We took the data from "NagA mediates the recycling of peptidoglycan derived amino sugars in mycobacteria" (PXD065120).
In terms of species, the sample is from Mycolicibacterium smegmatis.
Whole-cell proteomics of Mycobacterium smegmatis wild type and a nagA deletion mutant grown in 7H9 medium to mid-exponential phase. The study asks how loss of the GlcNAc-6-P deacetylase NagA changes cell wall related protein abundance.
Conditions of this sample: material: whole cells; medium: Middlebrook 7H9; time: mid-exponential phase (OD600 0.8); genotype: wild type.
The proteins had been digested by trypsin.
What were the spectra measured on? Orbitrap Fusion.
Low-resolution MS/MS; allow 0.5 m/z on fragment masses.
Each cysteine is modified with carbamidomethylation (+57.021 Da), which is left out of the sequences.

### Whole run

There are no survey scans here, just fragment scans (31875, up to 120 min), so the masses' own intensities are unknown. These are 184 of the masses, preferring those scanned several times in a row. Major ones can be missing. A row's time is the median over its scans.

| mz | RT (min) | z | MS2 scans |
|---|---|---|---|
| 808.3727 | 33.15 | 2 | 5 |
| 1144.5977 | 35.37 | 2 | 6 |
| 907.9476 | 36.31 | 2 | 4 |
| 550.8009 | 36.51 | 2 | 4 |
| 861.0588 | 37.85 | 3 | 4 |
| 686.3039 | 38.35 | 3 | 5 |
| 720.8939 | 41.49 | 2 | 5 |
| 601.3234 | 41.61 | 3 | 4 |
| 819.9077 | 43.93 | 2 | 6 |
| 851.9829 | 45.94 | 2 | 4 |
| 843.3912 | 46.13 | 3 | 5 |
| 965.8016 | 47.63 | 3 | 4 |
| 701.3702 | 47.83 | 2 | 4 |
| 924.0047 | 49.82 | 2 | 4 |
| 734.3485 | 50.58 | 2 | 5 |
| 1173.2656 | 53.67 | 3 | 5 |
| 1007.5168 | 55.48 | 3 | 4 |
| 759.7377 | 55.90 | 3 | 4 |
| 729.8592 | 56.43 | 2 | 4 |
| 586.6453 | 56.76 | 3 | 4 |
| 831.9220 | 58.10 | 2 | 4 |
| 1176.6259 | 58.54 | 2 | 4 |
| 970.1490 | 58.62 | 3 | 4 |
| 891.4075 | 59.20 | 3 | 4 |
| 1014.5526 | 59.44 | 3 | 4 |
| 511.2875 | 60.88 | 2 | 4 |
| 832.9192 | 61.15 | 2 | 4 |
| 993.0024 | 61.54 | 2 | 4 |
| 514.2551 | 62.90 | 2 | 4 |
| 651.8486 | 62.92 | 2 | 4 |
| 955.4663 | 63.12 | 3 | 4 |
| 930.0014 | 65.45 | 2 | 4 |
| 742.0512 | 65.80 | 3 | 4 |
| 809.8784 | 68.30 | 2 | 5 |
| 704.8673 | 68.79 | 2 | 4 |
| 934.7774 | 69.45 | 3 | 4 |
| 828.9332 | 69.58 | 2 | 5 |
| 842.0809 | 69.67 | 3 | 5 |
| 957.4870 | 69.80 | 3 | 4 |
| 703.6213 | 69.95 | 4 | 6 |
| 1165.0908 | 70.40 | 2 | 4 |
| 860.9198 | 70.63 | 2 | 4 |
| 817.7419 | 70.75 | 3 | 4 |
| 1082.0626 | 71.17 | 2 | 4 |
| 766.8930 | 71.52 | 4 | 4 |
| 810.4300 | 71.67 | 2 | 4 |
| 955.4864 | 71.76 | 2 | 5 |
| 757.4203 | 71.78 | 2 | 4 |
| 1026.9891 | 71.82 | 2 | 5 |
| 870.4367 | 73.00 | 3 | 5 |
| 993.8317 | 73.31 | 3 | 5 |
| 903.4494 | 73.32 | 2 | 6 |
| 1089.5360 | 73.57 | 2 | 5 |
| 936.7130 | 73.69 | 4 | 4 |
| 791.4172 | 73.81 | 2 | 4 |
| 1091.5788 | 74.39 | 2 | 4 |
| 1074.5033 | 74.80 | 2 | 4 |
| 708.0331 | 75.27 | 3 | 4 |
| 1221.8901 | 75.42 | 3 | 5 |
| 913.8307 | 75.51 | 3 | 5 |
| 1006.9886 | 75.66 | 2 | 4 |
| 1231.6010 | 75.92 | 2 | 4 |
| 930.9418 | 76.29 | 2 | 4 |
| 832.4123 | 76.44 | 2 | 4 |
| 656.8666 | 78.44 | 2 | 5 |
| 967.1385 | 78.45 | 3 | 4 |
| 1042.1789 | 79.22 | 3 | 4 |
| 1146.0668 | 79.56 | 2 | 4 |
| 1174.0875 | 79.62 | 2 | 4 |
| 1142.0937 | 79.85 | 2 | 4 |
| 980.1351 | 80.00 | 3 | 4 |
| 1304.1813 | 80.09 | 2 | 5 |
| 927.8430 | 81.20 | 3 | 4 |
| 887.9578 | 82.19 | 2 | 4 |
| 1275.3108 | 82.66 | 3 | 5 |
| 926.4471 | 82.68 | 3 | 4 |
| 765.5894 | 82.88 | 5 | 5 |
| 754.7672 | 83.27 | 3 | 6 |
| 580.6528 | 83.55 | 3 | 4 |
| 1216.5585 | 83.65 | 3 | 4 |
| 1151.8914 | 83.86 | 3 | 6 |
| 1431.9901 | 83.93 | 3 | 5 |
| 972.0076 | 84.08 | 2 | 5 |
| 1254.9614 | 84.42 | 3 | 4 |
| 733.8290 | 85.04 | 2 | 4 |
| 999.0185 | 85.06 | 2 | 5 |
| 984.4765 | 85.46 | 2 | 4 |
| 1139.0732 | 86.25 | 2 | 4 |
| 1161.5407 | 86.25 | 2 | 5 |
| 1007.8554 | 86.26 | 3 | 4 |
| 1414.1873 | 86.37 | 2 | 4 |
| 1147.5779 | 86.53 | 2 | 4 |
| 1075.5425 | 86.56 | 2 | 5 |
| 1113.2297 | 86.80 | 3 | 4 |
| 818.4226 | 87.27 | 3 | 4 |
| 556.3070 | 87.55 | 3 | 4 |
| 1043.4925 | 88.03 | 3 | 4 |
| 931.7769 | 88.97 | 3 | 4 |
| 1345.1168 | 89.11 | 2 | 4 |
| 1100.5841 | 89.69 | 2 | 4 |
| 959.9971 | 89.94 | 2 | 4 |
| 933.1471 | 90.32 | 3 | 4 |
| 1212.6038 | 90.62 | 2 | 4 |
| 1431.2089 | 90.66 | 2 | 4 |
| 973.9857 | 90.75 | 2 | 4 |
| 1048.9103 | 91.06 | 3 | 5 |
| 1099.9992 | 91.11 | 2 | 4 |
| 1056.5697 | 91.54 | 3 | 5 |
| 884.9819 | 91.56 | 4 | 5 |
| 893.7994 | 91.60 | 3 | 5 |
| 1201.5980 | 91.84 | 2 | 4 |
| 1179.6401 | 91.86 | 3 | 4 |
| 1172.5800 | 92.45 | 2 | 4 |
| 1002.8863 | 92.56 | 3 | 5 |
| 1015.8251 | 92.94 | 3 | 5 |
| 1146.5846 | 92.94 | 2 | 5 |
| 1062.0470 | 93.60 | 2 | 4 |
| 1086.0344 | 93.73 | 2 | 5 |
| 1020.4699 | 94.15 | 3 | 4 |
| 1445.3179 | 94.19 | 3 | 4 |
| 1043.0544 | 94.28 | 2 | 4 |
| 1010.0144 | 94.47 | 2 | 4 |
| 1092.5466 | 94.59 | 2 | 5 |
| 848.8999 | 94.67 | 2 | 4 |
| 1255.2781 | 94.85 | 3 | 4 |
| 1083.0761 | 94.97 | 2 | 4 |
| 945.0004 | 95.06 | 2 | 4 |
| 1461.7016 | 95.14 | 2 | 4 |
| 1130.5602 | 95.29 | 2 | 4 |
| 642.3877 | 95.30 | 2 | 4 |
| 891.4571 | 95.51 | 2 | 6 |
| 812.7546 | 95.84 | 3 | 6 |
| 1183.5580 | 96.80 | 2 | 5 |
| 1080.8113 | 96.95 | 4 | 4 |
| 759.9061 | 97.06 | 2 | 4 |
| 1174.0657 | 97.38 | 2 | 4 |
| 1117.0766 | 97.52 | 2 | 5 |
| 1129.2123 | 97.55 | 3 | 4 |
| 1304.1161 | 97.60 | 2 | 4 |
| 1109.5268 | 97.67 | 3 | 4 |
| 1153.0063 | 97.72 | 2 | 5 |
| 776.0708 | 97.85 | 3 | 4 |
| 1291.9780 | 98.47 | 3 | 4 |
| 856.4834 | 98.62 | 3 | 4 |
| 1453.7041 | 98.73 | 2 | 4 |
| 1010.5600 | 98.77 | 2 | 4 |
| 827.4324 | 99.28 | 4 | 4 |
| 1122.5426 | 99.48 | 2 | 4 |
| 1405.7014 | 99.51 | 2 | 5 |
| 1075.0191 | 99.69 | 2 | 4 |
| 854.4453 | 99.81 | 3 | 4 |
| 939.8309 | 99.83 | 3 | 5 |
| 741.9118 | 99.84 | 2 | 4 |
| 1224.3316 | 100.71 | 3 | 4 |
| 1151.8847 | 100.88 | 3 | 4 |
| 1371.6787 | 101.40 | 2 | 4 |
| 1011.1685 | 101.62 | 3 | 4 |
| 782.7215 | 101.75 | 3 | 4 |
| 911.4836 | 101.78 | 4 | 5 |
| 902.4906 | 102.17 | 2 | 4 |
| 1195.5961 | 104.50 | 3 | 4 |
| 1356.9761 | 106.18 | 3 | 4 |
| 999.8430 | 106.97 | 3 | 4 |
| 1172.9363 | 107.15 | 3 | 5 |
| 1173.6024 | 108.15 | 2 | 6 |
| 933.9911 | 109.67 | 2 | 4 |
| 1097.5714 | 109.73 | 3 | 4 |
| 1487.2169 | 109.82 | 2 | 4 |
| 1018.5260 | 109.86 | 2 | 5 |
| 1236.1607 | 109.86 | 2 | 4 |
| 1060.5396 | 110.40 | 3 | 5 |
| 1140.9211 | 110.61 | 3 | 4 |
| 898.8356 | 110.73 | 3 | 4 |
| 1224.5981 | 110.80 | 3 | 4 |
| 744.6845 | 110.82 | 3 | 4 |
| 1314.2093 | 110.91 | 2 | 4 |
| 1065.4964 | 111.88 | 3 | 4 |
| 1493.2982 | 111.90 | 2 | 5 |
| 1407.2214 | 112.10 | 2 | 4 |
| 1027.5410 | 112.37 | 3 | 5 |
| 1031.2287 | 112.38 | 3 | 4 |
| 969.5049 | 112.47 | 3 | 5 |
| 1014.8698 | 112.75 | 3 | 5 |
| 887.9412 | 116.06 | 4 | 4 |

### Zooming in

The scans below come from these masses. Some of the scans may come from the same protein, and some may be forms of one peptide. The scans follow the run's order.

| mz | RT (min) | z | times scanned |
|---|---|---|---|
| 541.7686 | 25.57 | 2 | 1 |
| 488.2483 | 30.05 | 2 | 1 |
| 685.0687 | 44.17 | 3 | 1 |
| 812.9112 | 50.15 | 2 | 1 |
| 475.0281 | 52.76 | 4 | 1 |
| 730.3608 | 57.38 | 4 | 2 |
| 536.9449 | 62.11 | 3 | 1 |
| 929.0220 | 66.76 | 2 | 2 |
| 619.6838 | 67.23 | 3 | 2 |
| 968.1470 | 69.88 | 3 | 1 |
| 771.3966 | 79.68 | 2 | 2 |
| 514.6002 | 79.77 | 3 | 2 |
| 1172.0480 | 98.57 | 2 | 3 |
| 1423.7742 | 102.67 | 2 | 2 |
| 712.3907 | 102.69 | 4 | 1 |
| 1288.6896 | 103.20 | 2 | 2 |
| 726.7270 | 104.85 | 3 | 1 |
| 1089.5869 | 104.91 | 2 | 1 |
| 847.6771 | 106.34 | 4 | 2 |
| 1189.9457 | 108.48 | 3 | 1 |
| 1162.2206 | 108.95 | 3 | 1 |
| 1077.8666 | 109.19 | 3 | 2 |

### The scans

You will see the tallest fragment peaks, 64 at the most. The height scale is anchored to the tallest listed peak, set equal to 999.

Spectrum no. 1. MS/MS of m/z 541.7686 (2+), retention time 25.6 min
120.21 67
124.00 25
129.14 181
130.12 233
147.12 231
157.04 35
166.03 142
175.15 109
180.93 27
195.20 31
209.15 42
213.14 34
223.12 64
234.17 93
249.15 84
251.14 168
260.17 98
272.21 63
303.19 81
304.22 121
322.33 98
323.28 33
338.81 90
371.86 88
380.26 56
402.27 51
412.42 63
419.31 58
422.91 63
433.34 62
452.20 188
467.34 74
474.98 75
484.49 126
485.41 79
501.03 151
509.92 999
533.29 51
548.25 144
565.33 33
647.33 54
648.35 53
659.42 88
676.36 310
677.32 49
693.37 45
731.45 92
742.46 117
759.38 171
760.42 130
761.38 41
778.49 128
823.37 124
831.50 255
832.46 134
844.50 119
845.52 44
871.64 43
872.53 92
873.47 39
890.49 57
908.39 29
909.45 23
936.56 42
Match: DRFEQM[Oxidation]LK
Confidence: 0.99
Source protein: Fatty acid synthase (MSMEI_4637, I7GCU8)
Explained peaks: y(1) at 147.12, y(2) at 260.17, y(7)(2+) at 484.49, b(2) at 272.21, b(3) at 419.31, b(4) at 548.25, b(5) at 676.36, b(5)(2+) at 338.81, b(6) at 823.37, b(7) at 936.56, y(1)-H2O at 129.14, y(1)-NH3 at 130.12, y(5)-NH3 at 647.33, b(3)-NH3 at 402.27, a(7) at 908.39, imm. F at 120.21, b(5) 13C at 677.32

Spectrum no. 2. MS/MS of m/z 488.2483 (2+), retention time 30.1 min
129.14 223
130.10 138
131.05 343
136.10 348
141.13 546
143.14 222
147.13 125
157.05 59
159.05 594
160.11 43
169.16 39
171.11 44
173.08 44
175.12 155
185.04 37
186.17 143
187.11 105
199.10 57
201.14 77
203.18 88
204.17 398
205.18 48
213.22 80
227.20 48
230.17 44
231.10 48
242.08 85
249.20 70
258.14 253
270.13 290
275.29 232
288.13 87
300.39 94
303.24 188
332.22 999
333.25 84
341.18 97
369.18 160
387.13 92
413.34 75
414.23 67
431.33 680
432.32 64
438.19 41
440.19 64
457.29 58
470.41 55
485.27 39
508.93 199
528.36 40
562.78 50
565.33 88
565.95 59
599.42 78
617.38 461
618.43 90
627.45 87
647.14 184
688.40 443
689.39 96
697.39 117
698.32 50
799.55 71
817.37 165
Match: GTEAWVGAGK
Confidence: 0.99
Source protein: Fatty acid synthase (MSMEI_4637, I7GCU8)
Explained peaks: y(1) at 147.13, y(2) at 204.17, y(3) at 275.29, y(4) at 332.22, y(5) at 431.33, y(6) at 617.38, y(7) at 688.40, y(8) at 817.37, b(3) at 288.13, y(1)-H2O at 129.14, y(2)-H2O at 186.17, y(3)-NH3 at 258.14, b(2)-H2O at 141.13, b(3)-H2O at 270.13, b(4)-H2O at 341.18, a(2) at 131.05, y(5) 13C at 432.32, y(6) 13C at 618.43, y(7) 13C at 689.39

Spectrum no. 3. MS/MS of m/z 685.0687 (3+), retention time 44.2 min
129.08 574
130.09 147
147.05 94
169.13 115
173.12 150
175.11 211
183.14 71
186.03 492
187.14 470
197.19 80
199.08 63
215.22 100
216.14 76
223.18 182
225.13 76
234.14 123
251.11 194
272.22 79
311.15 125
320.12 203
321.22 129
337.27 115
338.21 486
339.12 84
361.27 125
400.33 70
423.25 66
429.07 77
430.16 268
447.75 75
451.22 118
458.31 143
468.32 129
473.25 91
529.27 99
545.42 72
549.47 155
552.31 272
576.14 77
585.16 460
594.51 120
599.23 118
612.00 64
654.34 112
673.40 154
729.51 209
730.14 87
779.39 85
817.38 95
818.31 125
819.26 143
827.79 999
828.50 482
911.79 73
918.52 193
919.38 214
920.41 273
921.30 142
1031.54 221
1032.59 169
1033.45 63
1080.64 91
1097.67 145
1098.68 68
Match: TLGKPVNFVPVIDKDVRR
Confidence: 0.99
Source protein: Fatty acid synthase (MSMEI_4637, I7GCU8)
Explained peaks: y(1) at 175.11, y(3) at 430.16, y(4) at 545.42, y(5) at 673.40, y(5)(2+) at 337.27, y(7)(2+) at 451.22, y(9) at 1097.67, y(9)(2+) at 549.47, y(10)(2+) at 599.23, y(12)(2+) at 729.51, y(13)(2+) at 779.39, y(14)(2+) at 827.79, y(14)(3+) at 552.31, y(16)(2+) at 920.41, b(2) at 215.22, b(3) at 272.22, b(4) at 400.33, b(2)-H2O at 197.19, y(9) 13C at 1098.68

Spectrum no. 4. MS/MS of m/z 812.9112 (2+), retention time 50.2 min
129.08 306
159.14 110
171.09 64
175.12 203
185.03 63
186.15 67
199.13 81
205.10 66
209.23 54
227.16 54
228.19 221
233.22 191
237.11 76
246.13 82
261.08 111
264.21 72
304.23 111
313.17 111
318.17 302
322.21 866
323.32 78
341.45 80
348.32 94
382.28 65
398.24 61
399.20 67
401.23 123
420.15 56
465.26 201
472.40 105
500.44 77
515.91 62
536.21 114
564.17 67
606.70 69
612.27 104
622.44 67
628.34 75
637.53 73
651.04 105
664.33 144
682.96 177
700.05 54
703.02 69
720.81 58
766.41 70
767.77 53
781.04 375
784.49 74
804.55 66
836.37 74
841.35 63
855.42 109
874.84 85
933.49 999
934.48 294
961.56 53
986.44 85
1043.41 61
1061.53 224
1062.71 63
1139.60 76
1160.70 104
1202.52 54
Match: FLGM[Oxidation]VKPGDQVDFR
Confidence: 0.99
Source protein: Fatty acid synthase (MSMEI_4637, I7GCU8)
Explained peaks: y(1) at 175.12, y(2) at 322.21, y(4) at 536.21, y(5) at 664.33, y(7) at 836.37, y(8) at 933.49, y(9) at 1061.53, y(10) at 1160.70, y(12)(2+) at 682.96, b(2) at 261.08, b(3) at 318.17, b(4) at 465.26, b(5) at 564.17, b(9) at 961.56, y(2)-H2O at 304.23, y(3)-NH3 at 420.15, a(2) at 233.22, y(8) 13C at 934.48, y(9) 13C at 1062.71

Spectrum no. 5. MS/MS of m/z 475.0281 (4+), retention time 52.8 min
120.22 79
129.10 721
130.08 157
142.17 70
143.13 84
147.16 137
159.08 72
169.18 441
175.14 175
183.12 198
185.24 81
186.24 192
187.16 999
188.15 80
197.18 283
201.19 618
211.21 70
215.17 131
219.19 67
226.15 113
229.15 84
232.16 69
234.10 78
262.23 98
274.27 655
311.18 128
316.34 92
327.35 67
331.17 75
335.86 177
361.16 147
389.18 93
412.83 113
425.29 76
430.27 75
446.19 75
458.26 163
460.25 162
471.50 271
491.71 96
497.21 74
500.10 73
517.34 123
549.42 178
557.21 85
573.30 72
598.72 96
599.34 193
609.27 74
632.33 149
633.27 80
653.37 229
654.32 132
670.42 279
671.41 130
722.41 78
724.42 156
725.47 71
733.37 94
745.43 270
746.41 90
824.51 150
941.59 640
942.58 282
Relative to scan 3, the neutral mass is about 156.10 Da lighter. The peaks in common include that scan's b(2) and y(1). Shifted by that mass, divided by the ion's charge: scan 3's y(3) to 274.27 (y(2) here), y(4) to 389.18 (y(3) here), y(5) to 517.34 (y(4) here), y(9) to 941.59 (y(8) here), y(9)(2+) to 471.50 (y(8)(2+) here).
Match: TLGKPVNFVPVIDKDVR
Confidence: 0.99
Source protein: Fatty acid synthase (MSMEI_4637, I7GCU8)
Explained peaks: y(1) at 175.14, y(2) at 274.27, y(3) at 389.18, y(4) at 517.34, y(5) at 632.33, y(6) at 745.43, y(8) at 941.59, y(8)(2+) at 471.50, y(13)(3+) at 500.10, b(2) at 215.17, b(5) at 497.21, b(2)-H2O at 197.18, a(2) at 187.16, imm. F at 120.22, y(5) 13C at 633.27, y(6) 13C at 746.41, y(8) 13C at 942.58

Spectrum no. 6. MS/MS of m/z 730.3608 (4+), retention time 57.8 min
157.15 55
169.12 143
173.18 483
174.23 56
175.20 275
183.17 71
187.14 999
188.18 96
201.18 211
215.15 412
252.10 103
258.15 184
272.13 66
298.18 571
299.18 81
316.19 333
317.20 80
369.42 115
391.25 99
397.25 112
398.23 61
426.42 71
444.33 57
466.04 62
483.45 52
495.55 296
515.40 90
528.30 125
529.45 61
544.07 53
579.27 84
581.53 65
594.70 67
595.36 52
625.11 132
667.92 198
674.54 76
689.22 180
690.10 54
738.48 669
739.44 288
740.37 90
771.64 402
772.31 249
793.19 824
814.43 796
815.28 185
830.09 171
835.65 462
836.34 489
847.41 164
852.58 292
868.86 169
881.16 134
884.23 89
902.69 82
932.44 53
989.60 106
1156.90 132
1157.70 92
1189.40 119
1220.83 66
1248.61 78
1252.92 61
Match: DVTVGAPVDM[Oxidation]RPFAVVSGDHNPIHTDR
Confidence: 0.99
Source protein: Fatty acid synthase (MSMEI_4637, I7GCU8)
Explained peaks: y(1) at 175.20, y(3) at 391.25, y(4) at 528.30, y(6) at 738.48, y(7) at 852.58, y(8) at 989.60, y(8)(2+) at 495.55, y(10)(2+) at 581.53, y(11) at 1248.61, y(11)(2+) at 625.11, y(12)(2+) at 674.54, y(18)(3+) at 689.22, y(21)(3+) at 793.19, y(23)(2+) at 1252.92, y(24)(3+) at 868.86, b(2) at 215.15, b(3) at 316.19, b(11)(2+) at 579.27, b(16)(2+) at 836.34, y(1)-H2O at 157.15, b(3)-H2O at 298.18, b(4)-H2O at 397.25, a(2) at 187.14, a(5) at 444.33

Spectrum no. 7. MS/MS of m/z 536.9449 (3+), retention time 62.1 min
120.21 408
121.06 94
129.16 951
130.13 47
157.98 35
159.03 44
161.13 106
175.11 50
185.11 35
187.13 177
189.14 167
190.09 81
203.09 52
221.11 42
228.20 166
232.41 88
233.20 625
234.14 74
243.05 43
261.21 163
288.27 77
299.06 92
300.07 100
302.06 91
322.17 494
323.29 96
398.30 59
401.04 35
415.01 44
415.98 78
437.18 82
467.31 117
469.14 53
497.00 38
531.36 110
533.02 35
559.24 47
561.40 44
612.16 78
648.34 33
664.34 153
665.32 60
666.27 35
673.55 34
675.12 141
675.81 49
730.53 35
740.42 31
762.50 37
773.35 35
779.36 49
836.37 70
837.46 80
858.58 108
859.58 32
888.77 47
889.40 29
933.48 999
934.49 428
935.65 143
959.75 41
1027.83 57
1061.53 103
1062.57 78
Compared with scan 4, this peptide measures about 15.99 Da lighter. Recurring here: that scan's b(2), y(1), y(2), y(5), y(7), y(8) and y(9). Shifted by that mass, divided by the ion's charge: scan 4's y(12)(2+) to 675.12.
Match: FLGMVKPGDQVDFR
Confidence: 0.99
Source protein: Fatty acid synthase (MSMEI_4637, I7GCU8)
Explained peaks: y(1) at 175.11, y(2) at 322.17, y(3) at 437.18, y(5) at 664.34, y(6) at 779.36, y(7) at 836.37, y(8) at 933.48, y(8)(2+) at 467.31, y(9) at 1061.53, y(12)(2+) at 675.12, b(2) at 261.21, b(7) at 773.35, b(2)-H2O at 243.05, b(3)-H2O at 300.07, a(2) at 233.20, a(6) at 648.34, imm. F at 120.21, y(5) 13C at 665.32, y(8) 13C at 934.49, y(9) 13C at 1062.57

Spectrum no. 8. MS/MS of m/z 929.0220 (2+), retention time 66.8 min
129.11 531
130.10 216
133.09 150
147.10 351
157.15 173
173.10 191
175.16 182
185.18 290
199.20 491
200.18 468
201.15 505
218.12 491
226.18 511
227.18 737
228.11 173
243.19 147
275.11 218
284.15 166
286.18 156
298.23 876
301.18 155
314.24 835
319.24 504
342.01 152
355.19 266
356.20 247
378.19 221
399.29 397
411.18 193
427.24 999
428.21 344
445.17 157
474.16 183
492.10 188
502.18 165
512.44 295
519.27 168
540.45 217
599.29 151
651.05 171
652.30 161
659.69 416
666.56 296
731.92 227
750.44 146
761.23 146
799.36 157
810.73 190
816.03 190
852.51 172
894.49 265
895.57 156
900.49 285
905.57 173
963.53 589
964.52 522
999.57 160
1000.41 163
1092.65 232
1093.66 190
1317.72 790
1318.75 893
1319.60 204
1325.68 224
Match: LLAELPKEPAEFTVTAK
Confidence: 0.99
Source protein: Fatty acid synthase (MSMEI_4637, I7GCU8)
Explained peaks: y(1) at 147.10, y(2) at 218.12, y(3) at 319.24, y(5) at 519.27, y(9) at 963.53, y(10) at 1092.65, y(12) at 1317.72, y(12)(2+) at 659.69, y(15)(2+) at 816.03, b(2) at 227.18, b(3) at 298.23, b(4) at 427.24, b(5) at 540.45, b(8) at 894.49, y(1)-H2O at 129.11, y(2)-NH3 at 201.15, y(3)-H2O at 301.18, a(2) at 199.20, a(4) at 399.29, a(5) at 512.44, b(4) 13C at 428.21, b(8) 13C at 895.57, y(10) 13C at 1093.66

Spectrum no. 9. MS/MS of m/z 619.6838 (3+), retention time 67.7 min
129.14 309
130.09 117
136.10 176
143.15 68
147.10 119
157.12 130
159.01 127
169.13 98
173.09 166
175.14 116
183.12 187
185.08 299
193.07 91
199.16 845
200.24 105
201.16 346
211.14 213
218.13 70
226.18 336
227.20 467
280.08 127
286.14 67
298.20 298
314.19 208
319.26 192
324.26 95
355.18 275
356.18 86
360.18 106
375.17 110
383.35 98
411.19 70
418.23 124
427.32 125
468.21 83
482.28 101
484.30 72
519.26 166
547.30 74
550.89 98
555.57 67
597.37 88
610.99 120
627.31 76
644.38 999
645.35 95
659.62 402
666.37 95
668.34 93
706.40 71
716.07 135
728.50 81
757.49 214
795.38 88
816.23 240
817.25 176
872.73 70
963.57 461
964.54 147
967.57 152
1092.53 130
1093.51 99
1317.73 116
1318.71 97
The same neutral mass as scan 8, in a different charge state. Shared peaks include scan 8's y(2), y(3), y(5), y(9), y(10), y(12), y(12)(2+) and y(15)(2+).
Match: LLAELPKEPAEFTVTAK
Confidence: 0.99
Source protein: Fatty acid synthase (MSMEI_4637, I7GCU8)
Explained peaks: y(1) at 147.10, y(2) at 218.13, y(3) at 319.26, y(4) at 418.23, y(5) at 519.26, y(6) at 666.37, y(7) at 795.38, y(9) at 963.57, y(9)(2+) at 482.28, y(10) at 1092.53, y(11)(2+) at 610.99, y(12) at 1317.73, y(12)(2+) at 659.62, y(13)(2+) at 716.07, y(15)(2+) at 816.23, y(16)(2+) at 872.73, b(2) at 227.20, b(3) at 298.20, b(4) at 427.32, b(7)(2+) at 383.35, y(1)-H2O at 129.14, y(2)-NH3 at 201.16, a(2) at 199.16, y(9) 13C at 964.54, y(10) 13C at 1093.51, y(12) 13C at 1318.71

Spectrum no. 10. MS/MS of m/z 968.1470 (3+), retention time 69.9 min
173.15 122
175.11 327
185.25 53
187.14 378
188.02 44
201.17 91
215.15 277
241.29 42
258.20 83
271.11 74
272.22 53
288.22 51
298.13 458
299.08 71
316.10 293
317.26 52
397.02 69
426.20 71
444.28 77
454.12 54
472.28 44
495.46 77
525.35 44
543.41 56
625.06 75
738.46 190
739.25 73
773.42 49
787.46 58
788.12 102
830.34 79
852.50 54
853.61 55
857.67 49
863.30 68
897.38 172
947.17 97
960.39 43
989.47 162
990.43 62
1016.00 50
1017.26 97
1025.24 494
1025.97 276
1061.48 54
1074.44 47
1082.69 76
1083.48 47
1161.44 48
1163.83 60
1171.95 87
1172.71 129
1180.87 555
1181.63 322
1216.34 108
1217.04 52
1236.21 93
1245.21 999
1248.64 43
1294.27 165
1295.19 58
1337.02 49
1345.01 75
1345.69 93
Relative to scan 6, the neutral mass is about 15.99 Da lighter. The peaks in common include that scan's b(2), b(3), y(1), y(6), y(7), y(8) and y(11).
Match: DVTVGAPVDMRPFAVVSGDHNPIHTDR
Confidence: 0.90
Source protein: Fatty acid synthase (MSMEI_4637, I7GCU8)
Explained peaks: y(1) at 175.11, y(6) at 738.46, y(7) at 852.50, y(8) at 989.47, y(10) at 1161.44, y(11) at 1248.64, y(18)(2+) at 1025.24, y(19)(2+) at 1082.69, y(21)(2+) at 1180.87, y(22)(2+) at 1216.34, y(24)(2+) at 1294.27, b(2) at 215.15, b(3) at 316.10, b(5) at 472.28, b(6) at 543.41, b(20)(2+) at 1025.97, y(18)-H2O(2+) at 1016.00, b(3)-H2O at 298.13, b(6)-H2O at 525.35, b(20)-H2O(2+) at 1017.26, a(2) at 187.14, a(3) at 288.22, a(5) at 444.28, y(8) 13C at 990.43

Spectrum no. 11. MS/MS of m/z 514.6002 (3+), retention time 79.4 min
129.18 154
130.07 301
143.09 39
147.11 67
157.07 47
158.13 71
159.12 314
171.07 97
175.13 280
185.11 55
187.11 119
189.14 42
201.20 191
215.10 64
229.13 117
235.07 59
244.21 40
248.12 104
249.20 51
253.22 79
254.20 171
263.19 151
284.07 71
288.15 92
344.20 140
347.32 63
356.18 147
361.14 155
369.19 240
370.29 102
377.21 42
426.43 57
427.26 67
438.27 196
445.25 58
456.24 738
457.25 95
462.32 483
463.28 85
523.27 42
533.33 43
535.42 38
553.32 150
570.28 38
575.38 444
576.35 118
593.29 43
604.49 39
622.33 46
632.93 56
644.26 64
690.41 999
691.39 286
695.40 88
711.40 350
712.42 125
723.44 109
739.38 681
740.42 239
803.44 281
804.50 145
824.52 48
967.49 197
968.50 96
Match: RPDSPWLDITWR
Confidence: 0.99
Source protein: Fatty acid synthase (MSMEI_4637, I7GCU8)
Explained peaks: y(1) at 175.13, y(2) at 361.14, y(3) at 462.32, y(4) at 575.38, y(4)(2+) at 288.15, y(5) at 690.41, y(6) at 803.44, b(2) at 254.20, b(3) at 369.19, b(3)(2+) at 185.11, b(4) at 456.24, b(5) at 553.32, b(6) at 739.38, b(8) at 967.49, y(1)-H2O at 157.07, y(1)-NH3 at 158.13, y(2)-NH3 at 344.20, y(3)-NH3 at 445.25, b(4)-H2O at 438.27, a(1) at 129.18, imm. W at 159.12, b(4) 13C at 457.25, y(3) 13C at 463.28, y(4) 13C at 576.35, y(5) 13C at 691.39, b(6) 13C at 740.42, y(6) 13C at 804.50, b(8) 13C at 968.50

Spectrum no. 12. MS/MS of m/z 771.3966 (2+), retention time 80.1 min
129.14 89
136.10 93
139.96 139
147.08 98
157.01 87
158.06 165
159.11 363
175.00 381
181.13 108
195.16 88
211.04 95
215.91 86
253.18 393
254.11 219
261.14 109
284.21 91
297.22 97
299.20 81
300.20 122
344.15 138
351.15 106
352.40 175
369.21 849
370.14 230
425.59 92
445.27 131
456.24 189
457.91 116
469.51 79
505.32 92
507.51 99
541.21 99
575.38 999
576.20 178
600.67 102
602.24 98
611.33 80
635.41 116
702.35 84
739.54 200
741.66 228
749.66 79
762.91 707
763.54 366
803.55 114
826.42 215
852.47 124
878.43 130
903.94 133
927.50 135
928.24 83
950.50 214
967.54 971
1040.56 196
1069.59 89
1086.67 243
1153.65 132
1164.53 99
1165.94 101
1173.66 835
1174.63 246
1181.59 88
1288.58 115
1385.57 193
The same neutral mass as scan 11, in a different charge state. The peaks in common include that scan's b(3), b(4), b(6), b(8), y(1), y(4) and y(6).
Match: RPDSPWLDITWR
Confidence: 0.99
Source protein: Fatty acid synthase (MSMEI_4637, I7GCU8)
Explained peaks: y(1) at 175.00, y(4) at 575.38, y(6) at 803.55, y(8) at 1086.67, y(9) at 1173.66, y(10) at 1288.58, y(11) at 1385.57, b(3) at 369.21, b(4) at 456.24, b(6) at 739.54, b(7) at 852.47, b(8) at 967.54, b(10) at 1181.59, y(1)-NH3 at 158.06, y(2)-NH3 at 344.15, y(3)-NH3 at 445.27, y(8)-NH3 at 1069.59, b(3)-H2O at 351.15, b(8)-NH3 at 950.50, b(10)-NH3 at 1164.53, a(1) at 129.14, imm. W at 159.11, b(3) 13C at 370.14, y(4) 13C at 576.20, y(9) 13C at 1174.63

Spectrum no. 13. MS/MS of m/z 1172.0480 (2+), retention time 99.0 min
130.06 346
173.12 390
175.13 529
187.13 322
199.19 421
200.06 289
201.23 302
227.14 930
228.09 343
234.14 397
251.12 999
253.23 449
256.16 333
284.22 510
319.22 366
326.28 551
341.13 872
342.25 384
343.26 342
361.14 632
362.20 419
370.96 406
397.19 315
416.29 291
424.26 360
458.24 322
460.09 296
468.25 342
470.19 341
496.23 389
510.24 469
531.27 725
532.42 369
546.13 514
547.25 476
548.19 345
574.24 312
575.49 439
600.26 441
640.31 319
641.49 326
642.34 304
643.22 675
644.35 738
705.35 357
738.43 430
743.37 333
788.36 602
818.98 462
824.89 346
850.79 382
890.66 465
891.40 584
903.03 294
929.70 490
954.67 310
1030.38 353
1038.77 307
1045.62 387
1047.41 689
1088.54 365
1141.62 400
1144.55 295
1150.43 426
Match: LHPQDFGPIETLFDADADGER
Confidence: 0.90
Source protein: Fatty acid synthase (MSMEI_4637, I7GCU8)
Explained peaks: y(1) at 175.13, y(3) at 361.14, b(2) at 251.12, b(6) at 738.43, b(5)-NH3 at 574.24

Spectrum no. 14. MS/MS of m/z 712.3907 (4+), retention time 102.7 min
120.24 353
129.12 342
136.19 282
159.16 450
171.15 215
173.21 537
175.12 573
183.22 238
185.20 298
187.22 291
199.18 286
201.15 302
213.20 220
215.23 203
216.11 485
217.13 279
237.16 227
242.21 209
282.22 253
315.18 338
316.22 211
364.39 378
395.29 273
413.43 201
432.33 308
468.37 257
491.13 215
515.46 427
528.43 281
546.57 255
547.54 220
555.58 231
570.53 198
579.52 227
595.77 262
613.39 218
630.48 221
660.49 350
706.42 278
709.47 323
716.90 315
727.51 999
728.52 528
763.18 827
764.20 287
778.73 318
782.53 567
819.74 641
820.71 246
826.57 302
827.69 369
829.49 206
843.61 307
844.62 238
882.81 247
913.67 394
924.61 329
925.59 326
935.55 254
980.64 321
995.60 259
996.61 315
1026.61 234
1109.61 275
Match: VADHTGVTATFGAPLAPTLTVVPDALVGR
Confidence: 0.90
Source protein: Fatty acid synthase (MSMEI_4637, I7GCU8)
Explained peaks: y(1) at 175.12, y(5) at 515.46, y(6) at 630.48, y(7) at 727.51, y(7)(2+) at 364.39, y(8) at 826.57, y(10) at 1026.61, b(2) at 171.15, b(12)(2+) at 579.52, y(2)-NH3 at 215.23, y(6)-NH3 at 613.39, b(10)-H2O at 935.55, a(4) at 395.29, y(11)(2+) or b(12)-H2O(2+) at 570.53, imm. F at 120.24, y(7) 13C at 728.52

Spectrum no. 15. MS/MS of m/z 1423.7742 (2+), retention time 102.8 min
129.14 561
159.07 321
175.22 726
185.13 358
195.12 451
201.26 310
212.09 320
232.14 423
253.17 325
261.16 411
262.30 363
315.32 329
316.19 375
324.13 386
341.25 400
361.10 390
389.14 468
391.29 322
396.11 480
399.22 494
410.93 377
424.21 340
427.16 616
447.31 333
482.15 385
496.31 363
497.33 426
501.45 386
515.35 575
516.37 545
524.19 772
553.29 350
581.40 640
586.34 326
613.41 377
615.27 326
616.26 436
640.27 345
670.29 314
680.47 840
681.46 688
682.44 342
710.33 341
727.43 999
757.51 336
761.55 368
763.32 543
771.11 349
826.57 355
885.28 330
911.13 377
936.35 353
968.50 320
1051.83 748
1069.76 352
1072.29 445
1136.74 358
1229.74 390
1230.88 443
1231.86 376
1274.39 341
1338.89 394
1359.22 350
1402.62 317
The same neutral mass as scan 14, in a different charge state and at about the same time. Shared peaks include scan 14's y(1), y(5), y(7) and y(8).
Match: VADHTGVTATFGAPLAPTLTVVPDALVGR
Confidence: 0.90
Source protein: Fatty acid synthase (MSMEI_4637, I7GCU8)
Explained peaks: y(1) at 175.22, y(2) at 232.14, y(5) at 515.35, y(7) at 727.43, y(8) at 826.57, y(15)(2+) at 761.55, y(27)(2+) at 1338.89, b(5) at 524.19, b(6) at 581.40, b(7) at 680.47, y(5)-H2O at 497.33, b(8)-H2O at 763.32

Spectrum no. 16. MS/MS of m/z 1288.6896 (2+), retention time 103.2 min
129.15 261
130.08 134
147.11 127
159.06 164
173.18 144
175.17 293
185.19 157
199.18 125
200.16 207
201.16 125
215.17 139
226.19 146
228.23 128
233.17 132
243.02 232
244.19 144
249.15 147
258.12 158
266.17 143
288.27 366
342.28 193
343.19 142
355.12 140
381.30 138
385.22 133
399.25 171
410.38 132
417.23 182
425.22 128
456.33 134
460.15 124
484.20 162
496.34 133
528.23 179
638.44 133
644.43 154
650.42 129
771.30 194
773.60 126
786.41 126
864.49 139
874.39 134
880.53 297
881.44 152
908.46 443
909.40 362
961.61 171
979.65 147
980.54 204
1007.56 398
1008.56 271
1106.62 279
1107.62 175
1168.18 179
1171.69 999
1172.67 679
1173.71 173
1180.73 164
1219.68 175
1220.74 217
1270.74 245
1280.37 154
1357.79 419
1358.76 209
Match: LEVADDQHVVLSVPLSGTWIEIR
Confidence: 0.99
Source protein: Fatty acid synthase (MSMEI_4637, I7GCU8)
Explained peaks: y(1) at 175.17, y(2) at 288.27, y(3) at 417.23, y(7) at 874.39, y(8) at 961.61, y(10) at 1171.69, y(11) at 1270.74, y(12) at 1357.79, b(3) at 342.28, b(5) at 528.23, b(7) at 771.30, b(8) at 908.46, b(9) at 1007.56, b(10) at 1106.62, b(11) at 1219.68, y(3)-H2O at 399.25, a(2) at 215.17, a(4) at 385.22, a(8) or b(17)(2+) at 880.53, imm. W at 159.06, b(9) 13C at 1008.56, b(10) 13C at 1107.62, y(10) 13C at 1172.67, y(12) 13C at 1358.76

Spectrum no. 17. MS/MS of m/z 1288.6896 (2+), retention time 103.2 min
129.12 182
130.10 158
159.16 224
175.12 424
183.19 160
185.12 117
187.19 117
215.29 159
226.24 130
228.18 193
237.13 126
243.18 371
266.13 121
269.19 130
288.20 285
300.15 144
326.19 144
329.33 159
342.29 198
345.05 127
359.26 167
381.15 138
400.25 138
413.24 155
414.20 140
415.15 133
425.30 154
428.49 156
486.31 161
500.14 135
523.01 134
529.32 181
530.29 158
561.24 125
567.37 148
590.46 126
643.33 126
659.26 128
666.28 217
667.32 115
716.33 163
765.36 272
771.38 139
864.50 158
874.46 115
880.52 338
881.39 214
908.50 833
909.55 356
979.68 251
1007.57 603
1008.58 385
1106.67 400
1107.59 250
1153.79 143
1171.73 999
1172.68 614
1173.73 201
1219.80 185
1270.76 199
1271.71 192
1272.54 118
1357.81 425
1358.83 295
The same precursor as scan 16 and at about the same time. Recurring here: scan 16's b(10), b(11), y(1), y(2), y(7), y(10), y(11) and y(12).
Match: LEVADDQHVVLSVPLSGTWIEIR
Confidence: 0.99
Source protein: Fatty acid synthase (MSMEI_4637, I7GCU8)
Explained peaks: y(1) at 175.12, y(2) at 288.20, y(7) at 874.46, y(10) at 1171.73, y(11) at 1270.76, y(12) at 1357.81, b(2) at 243.18, b(3) at 342.29, b(4) at 413.24, b(6) at 643.33, b(7) at 771.38, b(8) at 908.50, b(9) at 1007.57, b(10) at 1106.67, b(11) at 1219.80, y(3)-NH3 at 400.25, a(2) at 215.29, a(8) or b(17)(2+) at 880.52, imm. W at 159.16, b(8) 13C at 909.55, b(9) 13C at 1008.58, b(10) 13C at 1107.59, y(10) 13C at 1172.68, y(11) 13C at 1271.71, y(12) 13C at 1358.83

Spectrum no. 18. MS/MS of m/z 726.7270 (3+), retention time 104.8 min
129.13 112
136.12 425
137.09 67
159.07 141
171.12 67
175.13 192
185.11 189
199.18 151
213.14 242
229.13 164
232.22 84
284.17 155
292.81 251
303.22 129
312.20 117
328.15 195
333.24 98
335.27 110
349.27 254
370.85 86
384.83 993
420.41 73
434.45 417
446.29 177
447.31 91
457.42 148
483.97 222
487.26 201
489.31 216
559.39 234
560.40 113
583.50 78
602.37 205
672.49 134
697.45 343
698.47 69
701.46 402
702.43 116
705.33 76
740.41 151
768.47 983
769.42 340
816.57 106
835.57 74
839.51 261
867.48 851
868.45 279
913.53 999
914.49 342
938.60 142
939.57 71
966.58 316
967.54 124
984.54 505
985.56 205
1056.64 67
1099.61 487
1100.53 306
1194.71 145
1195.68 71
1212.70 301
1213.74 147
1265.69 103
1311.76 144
Match: RDASGPLAVVLDAPDVLWAGR
Confidence: 0.99
Source protein: Fatty acid synthase (MSMEI_4637, I7GCU8)
Explained peaks: y(1) at 175.13, y(2) at 232.22, y(3) at 303.22, y(4) at 489.31, y(5) at 602.37, y(6) at 701.46, y(7) at 816.57, y(8) at 913.53, y(8)(2+) at 457.42, y(9) at 984.54, y(10) at 1099.61, y(11) at 1212.70, y(12) at 1311.76, b(5) at 487.26, b(6)(2+) at 292.81, b(7) at 697.45, b(7)(2+) at 349.27, b(8) at 768.47, b(8)(2+) at 384.83, b(9) at 867.48, b(9)(2+) at 434.45, b(10) at 966.58, b(10)(2+) at 483.97, b(12) at 1194.71, b(13) at 1265.69, b(18)(2+) at 938.60, a(1) at 129.13, a(8) at 740.41, a(9) at 839.51, imm. W at 159.07, b(7) 13C at 698.47, y(6) 13C at 702.43, b(8) 13C at 769.42, b(9) 13C at 868.45, y(8) 13C at 914.49, y(9) 13C at 985.56, y(10) 13C at 1100.53, y(11) 13C at 1213.74

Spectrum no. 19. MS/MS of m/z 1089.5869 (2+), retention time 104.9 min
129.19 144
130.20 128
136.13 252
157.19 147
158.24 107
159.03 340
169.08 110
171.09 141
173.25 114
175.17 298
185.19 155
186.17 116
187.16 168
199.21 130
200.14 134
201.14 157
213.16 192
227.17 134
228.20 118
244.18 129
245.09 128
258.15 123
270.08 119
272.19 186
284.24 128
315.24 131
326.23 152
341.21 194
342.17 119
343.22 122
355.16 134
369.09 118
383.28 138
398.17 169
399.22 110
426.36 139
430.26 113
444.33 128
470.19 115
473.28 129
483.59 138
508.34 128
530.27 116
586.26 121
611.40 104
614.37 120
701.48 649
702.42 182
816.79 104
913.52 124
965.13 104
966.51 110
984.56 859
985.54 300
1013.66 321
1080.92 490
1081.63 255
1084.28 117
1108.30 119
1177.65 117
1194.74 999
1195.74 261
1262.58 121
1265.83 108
The same neutral mass as scan 18, in a different charge state and at about the same time. Shared peaks include scan 18's b(10), b(12), b(13), y(1), y(6), y(8) and y(9).
Match: RDASGPLAVVLDAPDVLWAGR
Confidence: 0.90
Source protein: Fatty acid synthase (MSMEI_4637, I7GCU8)
Explained peaks: y(1) at 175.17, y(6) at 701.48, y(8) at 913.52, y(9) at 984.56, b(2) at 272.19, b(3) at 343.22, b(4) at 430.26, b(10) at 966.51, b(12) at 1194.74, b(13) at 1265.83, y(1)-H2O at 157.19, b(3)-NH3 at 326.23, b(5)-NH3 at 470.19, b(12)-NH3 at 1177.65, a(1) at 129.19, a(2) at 244.18, a(3) at 315.24, precursor-H2O(2+) at 1080.92, imm. W at 159.03, y(6) 13C at 702.42, y(9) 13C at 985.54, b(12) 13C at 1195.74

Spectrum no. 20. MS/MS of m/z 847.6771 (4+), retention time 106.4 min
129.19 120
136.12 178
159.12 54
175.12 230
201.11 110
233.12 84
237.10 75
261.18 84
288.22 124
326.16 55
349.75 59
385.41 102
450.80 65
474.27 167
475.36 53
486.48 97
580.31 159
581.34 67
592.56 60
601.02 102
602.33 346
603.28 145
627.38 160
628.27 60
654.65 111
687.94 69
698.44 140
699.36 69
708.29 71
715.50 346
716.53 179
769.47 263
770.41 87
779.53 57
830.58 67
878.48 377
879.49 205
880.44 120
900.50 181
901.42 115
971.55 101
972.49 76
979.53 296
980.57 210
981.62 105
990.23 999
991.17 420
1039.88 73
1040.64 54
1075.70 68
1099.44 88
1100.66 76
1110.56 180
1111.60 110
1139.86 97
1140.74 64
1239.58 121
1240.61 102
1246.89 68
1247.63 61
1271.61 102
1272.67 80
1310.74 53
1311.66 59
Match: RDEIIAAMAQTAKPYFGDVAEMTYLQWLR
Confidence: 0.99
Source protein: Fatty acid synthase (MSMEI_4637, I7GCU8)
Explained peaks: y(1) at 175.12, y(2) at 288.22, y(3) at 474.27, y(4) at 602.33, y(5) at 715.50, y(6) at 878.48, y(7) at 979.53, y(8) at 1110.56, y(9) at 1239.58, y(10) at 1310.74, b(3)(2+) at 201.11, b(5) at 627.38, b(6)(2+) at 349.75, b(7) at 769.47, b(7)(2+) at 385.41, b(8) at 900.50, b(8)(2+) at 450.80, b(9) at 971.55, b(9)(2+) at 486.48, b(10) at 1099.44, b(11)(2+) at 601.02, b(12) at 1271.61, b(15)(2+) at 830.58, b(18)(2+) at 990.23, b(21)(2+) at 1139.86, a(1) at 129.19, b(6) or y(5)-NH3 at 698.44, imm. Y at 136.12, imm. W at 159.12, y(3) 13C at 475.36, y(4) 13C at 603.28, b(5) 13C at 628.27, y(5) 13C at 716.53, b(7) 13C at 770.41, y(6) 13C at 879.49, b(8) 13C at 901.42, b(9) 13C at 972.49, y(7) 13C at 980.57, y(8) 13C at 1111.60, y(9) 13C at 1240.61, b(12) 13C at 1272.67

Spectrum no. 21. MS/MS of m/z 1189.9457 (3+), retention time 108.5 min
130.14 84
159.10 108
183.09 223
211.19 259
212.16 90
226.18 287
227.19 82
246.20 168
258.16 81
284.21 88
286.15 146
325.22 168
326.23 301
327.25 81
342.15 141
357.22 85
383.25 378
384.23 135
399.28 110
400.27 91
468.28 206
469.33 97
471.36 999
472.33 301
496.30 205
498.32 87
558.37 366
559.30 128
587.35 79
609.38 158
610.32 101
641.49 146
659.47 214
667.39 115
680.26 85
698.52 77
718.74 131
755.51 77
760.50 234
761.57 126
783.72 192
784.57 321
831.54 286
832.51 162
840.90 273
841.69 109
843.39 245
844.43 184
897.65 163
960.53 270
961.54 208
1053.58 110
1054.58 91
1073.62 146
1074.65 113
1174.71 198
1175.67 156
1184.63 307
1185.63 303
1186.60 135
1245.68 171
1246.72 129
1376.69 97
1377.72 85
Match: WAEVHGYPLMPIDGILVGTAAMATLEATTSPQVK
Confidence: 0.99
Source protein: Fatty acid synthase (MSMEI_4637, I7GCU8)
Explained peaks: y(2) at 246.20, y(4) at 471.36, y(5) at 558.37, y(6) at 659.47, y(7) at 760.50, y(8) at 831.54, y(9) at 960.53, y(10) at 1073.62, y(11) at 1174.71, y(12) at 1245.68, b(2) at 258.16, b(7) at 843.39, b(9) at 1053.58, b(10) at 1184.63, b(13)(2+) at 755.51, y(1)-NH3 at 130.14, b(4)-H2O at 468.28, b(11)(2+) or y(6)-H2O at 641.49, y(13) or b(12)-H2O at 1376.69, imm. W at 159.10, y(4) 13C at 472.33, y(5) 13C at 559.30, y(7) 13C at 761.57, y(8) 13C at 832.51, y(9) 13C at 961.54, b(9) 13C at 1054.58, y(10) 13C at 1074.65, y(11) 13C at 1175.67, y(12) 13C at 1246.72

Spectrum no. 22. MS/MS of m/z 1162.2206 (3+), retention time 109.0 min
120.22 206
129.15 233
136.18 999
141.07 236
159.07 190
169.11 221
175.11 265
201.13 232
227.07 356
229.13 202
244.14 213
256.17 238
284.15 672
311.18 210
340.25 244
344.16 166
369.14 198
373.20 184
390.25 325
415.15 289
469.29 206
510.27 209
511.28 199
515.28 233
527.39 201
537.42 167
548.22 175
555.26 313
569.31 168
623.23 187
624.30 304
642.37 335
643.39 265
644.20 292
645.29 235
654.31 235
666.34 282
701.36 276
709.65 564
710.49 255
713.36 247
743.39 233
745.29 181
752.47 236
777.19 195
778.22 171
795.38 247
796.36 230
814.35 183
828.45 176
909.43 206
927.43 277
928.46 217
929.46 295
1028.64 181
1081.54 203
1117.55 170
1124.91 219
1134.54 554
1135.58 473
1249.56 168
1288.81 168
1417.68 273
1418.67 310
Match: unidentified

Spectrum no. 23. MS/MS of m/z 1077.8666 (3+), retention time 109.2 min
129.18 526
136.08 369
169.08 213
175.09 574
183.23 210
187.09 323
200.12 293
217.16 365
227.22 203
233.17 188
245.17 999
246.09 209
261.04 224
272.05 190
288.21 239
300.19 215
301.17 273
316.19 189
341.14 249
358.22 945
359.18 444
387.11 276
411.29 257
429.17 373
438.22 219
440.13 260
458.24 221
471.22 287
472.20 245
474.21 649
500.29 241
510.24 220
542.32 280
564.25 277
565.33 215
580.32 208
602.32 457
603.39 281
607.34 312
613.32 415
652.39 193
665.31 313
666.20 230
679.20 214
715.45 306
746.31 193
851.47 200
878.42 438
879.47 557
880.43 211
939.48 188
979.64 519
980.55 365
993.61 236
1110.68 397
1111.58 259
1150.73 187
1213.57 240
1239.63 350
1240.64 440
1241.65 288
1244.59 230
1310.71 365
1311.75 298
Compared with scan 20, the neutral mass is about 156.10 Da lighter. The peaks in common include scan 20's y(3), y(4), y(5), y(6), y(7), y(8), y(9) and y(10). Shifted by that mass: that scan's b(5) to 471.22 (b(4) here), b(7) to 613.32 (b(6) here).
Match: DEIIAAMAQTAKPYFGDVAEMTYLQWLR
Confidence: 0.99
Source protein: Fatty acid synthase (MSMEI_4637, I7GCU8)
Explained peaks: y(1) at 175.09, y(2) at 288.21, y(3) at 474.21, y(4) at 602.32, y(5) at 715.45, y(6) at 878.42, y(7) at 979.64, y(8) at 1110.68, y(9) at 1239.63, y(10) at 1310.71, y(21)(2+) at 1244.59, b(2) at 245.17, b(3) at 358.22, b(4) at 471.22, b(5) at 542.32, b(6) at 613.32, a(2) at 217.16, imm. Y at 136.08, y(7) 13C at 980.55, y(8) 13C at 1111.58, y(10) 13C at 1311.75

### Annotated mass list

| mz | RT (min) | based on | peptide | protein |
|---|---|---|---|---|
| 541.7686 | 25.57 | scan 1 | DRFEQM[Oxidation]LK | Fatty acid synthase (I7GCU8) |
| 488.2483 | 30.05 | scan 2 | GTEAWVGAGK | Fatty acid synthase (I7GCU8) |
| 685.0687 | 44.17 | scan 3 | TLGKPVNFVPVIDKDVRR | Fatty acid synthase (I7GCU8) |
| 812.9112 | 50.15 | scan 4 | FLGM[Oxidation]VKPGDQVDFR | Fatty acid synthase (I7GCU8) |
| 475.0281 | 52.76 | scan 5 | TLGKPVNFVPVIDKDVR | Fatty acid synthase (I7GCU8) |
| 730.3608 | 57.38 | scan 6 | DVTVGAPVDM[Oxidation]RPFAVVSGDHNPIHTDR | Fatty acid synthase (I7GCU8) |
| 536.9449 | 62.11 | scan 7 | FLGMVKPGDQVDFR | Fatty acid synthase (I7GCU8) |
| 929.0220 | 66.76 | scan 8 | LLAELPKEPAEFTVTAK | Fatty acid synthase (I7GCU8) |
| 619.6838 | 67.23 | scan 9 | LLAELPKEPAEFTVTAK | Fatty acid synthase (I7GCU8) |
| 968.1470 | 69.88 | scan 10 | DVTVGAPVDMRPFAVVSGDHNPIHTDR | Fatty acid synthase (I7GCU8) |
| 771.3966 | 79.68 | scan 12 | RPDSPWLDITWR | Fatty acid synthase (I7GCU8) |
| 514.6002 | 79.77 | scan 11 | RPDSPWLDITWR | Fatty acid synthase (I7GCU8) |
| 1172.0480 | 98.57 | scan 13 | LHPQDFGPIETLFDADADGER | Fatty acid synthase (I7GCU8) |
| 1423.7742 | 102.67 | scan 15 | VADHTGVTATFGAPLAPTLTVVPDALVGR | Fatty acid synthase (I7GCU8) |
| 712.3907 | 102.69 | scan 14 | VADHTGVTATFGAPLAPTLTVVPDALVGR | Fatty acid synthase (I7GCU8) |
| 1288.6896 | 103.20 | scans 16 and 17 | LEVADDQHVVLSVPLSGTWIEIR | Fatty acid synthase (I7GCU8) |
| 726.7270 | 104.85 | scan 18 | RDASGPLAVVLDAPDVLWAGR | Fatty acid synthase (I7GCU8) |
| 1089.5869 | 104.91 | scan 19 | RDASGPLAVVLDAPDVLWAGR | Fatty acid synthase (I7GCU8) |
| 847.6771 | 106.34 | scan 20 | RDEIIAAMAQTAKPYFGDVAEMTYLQWLR | Fatty acid synthase (I7GCU8) |
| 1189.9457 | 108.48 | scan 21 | WAEVHGYPLMPIDGILVGTAAMATLEATTSPQVK | Fatty acid synthase (I7GCU8) |
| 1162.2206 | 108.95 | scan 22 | unknown | - |
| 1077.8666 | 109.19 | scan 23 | DEIIAAMAQTAKPYFGDVAEMTYLQWLR | Fatty acid synthase (I7GCU8) |

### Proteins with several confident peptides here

- Scans 1, 2, 3, 4, 5, 6, 7, 8, 9, 10, 11, 12, 13, 14, 15, 16, 17, 18, 19, 20, 21 and 23: 15 peptides of Fatty acid synthase (MSMEI_4637, I7GCU8). These scans cover residues 629-662, 670-679, 723-751, 769-788, 794-814, 852-869, 941-961, 996-1018, 1077-1105, 1141-1157, 1227-1253 and 1299-1312 of its 3089 residues.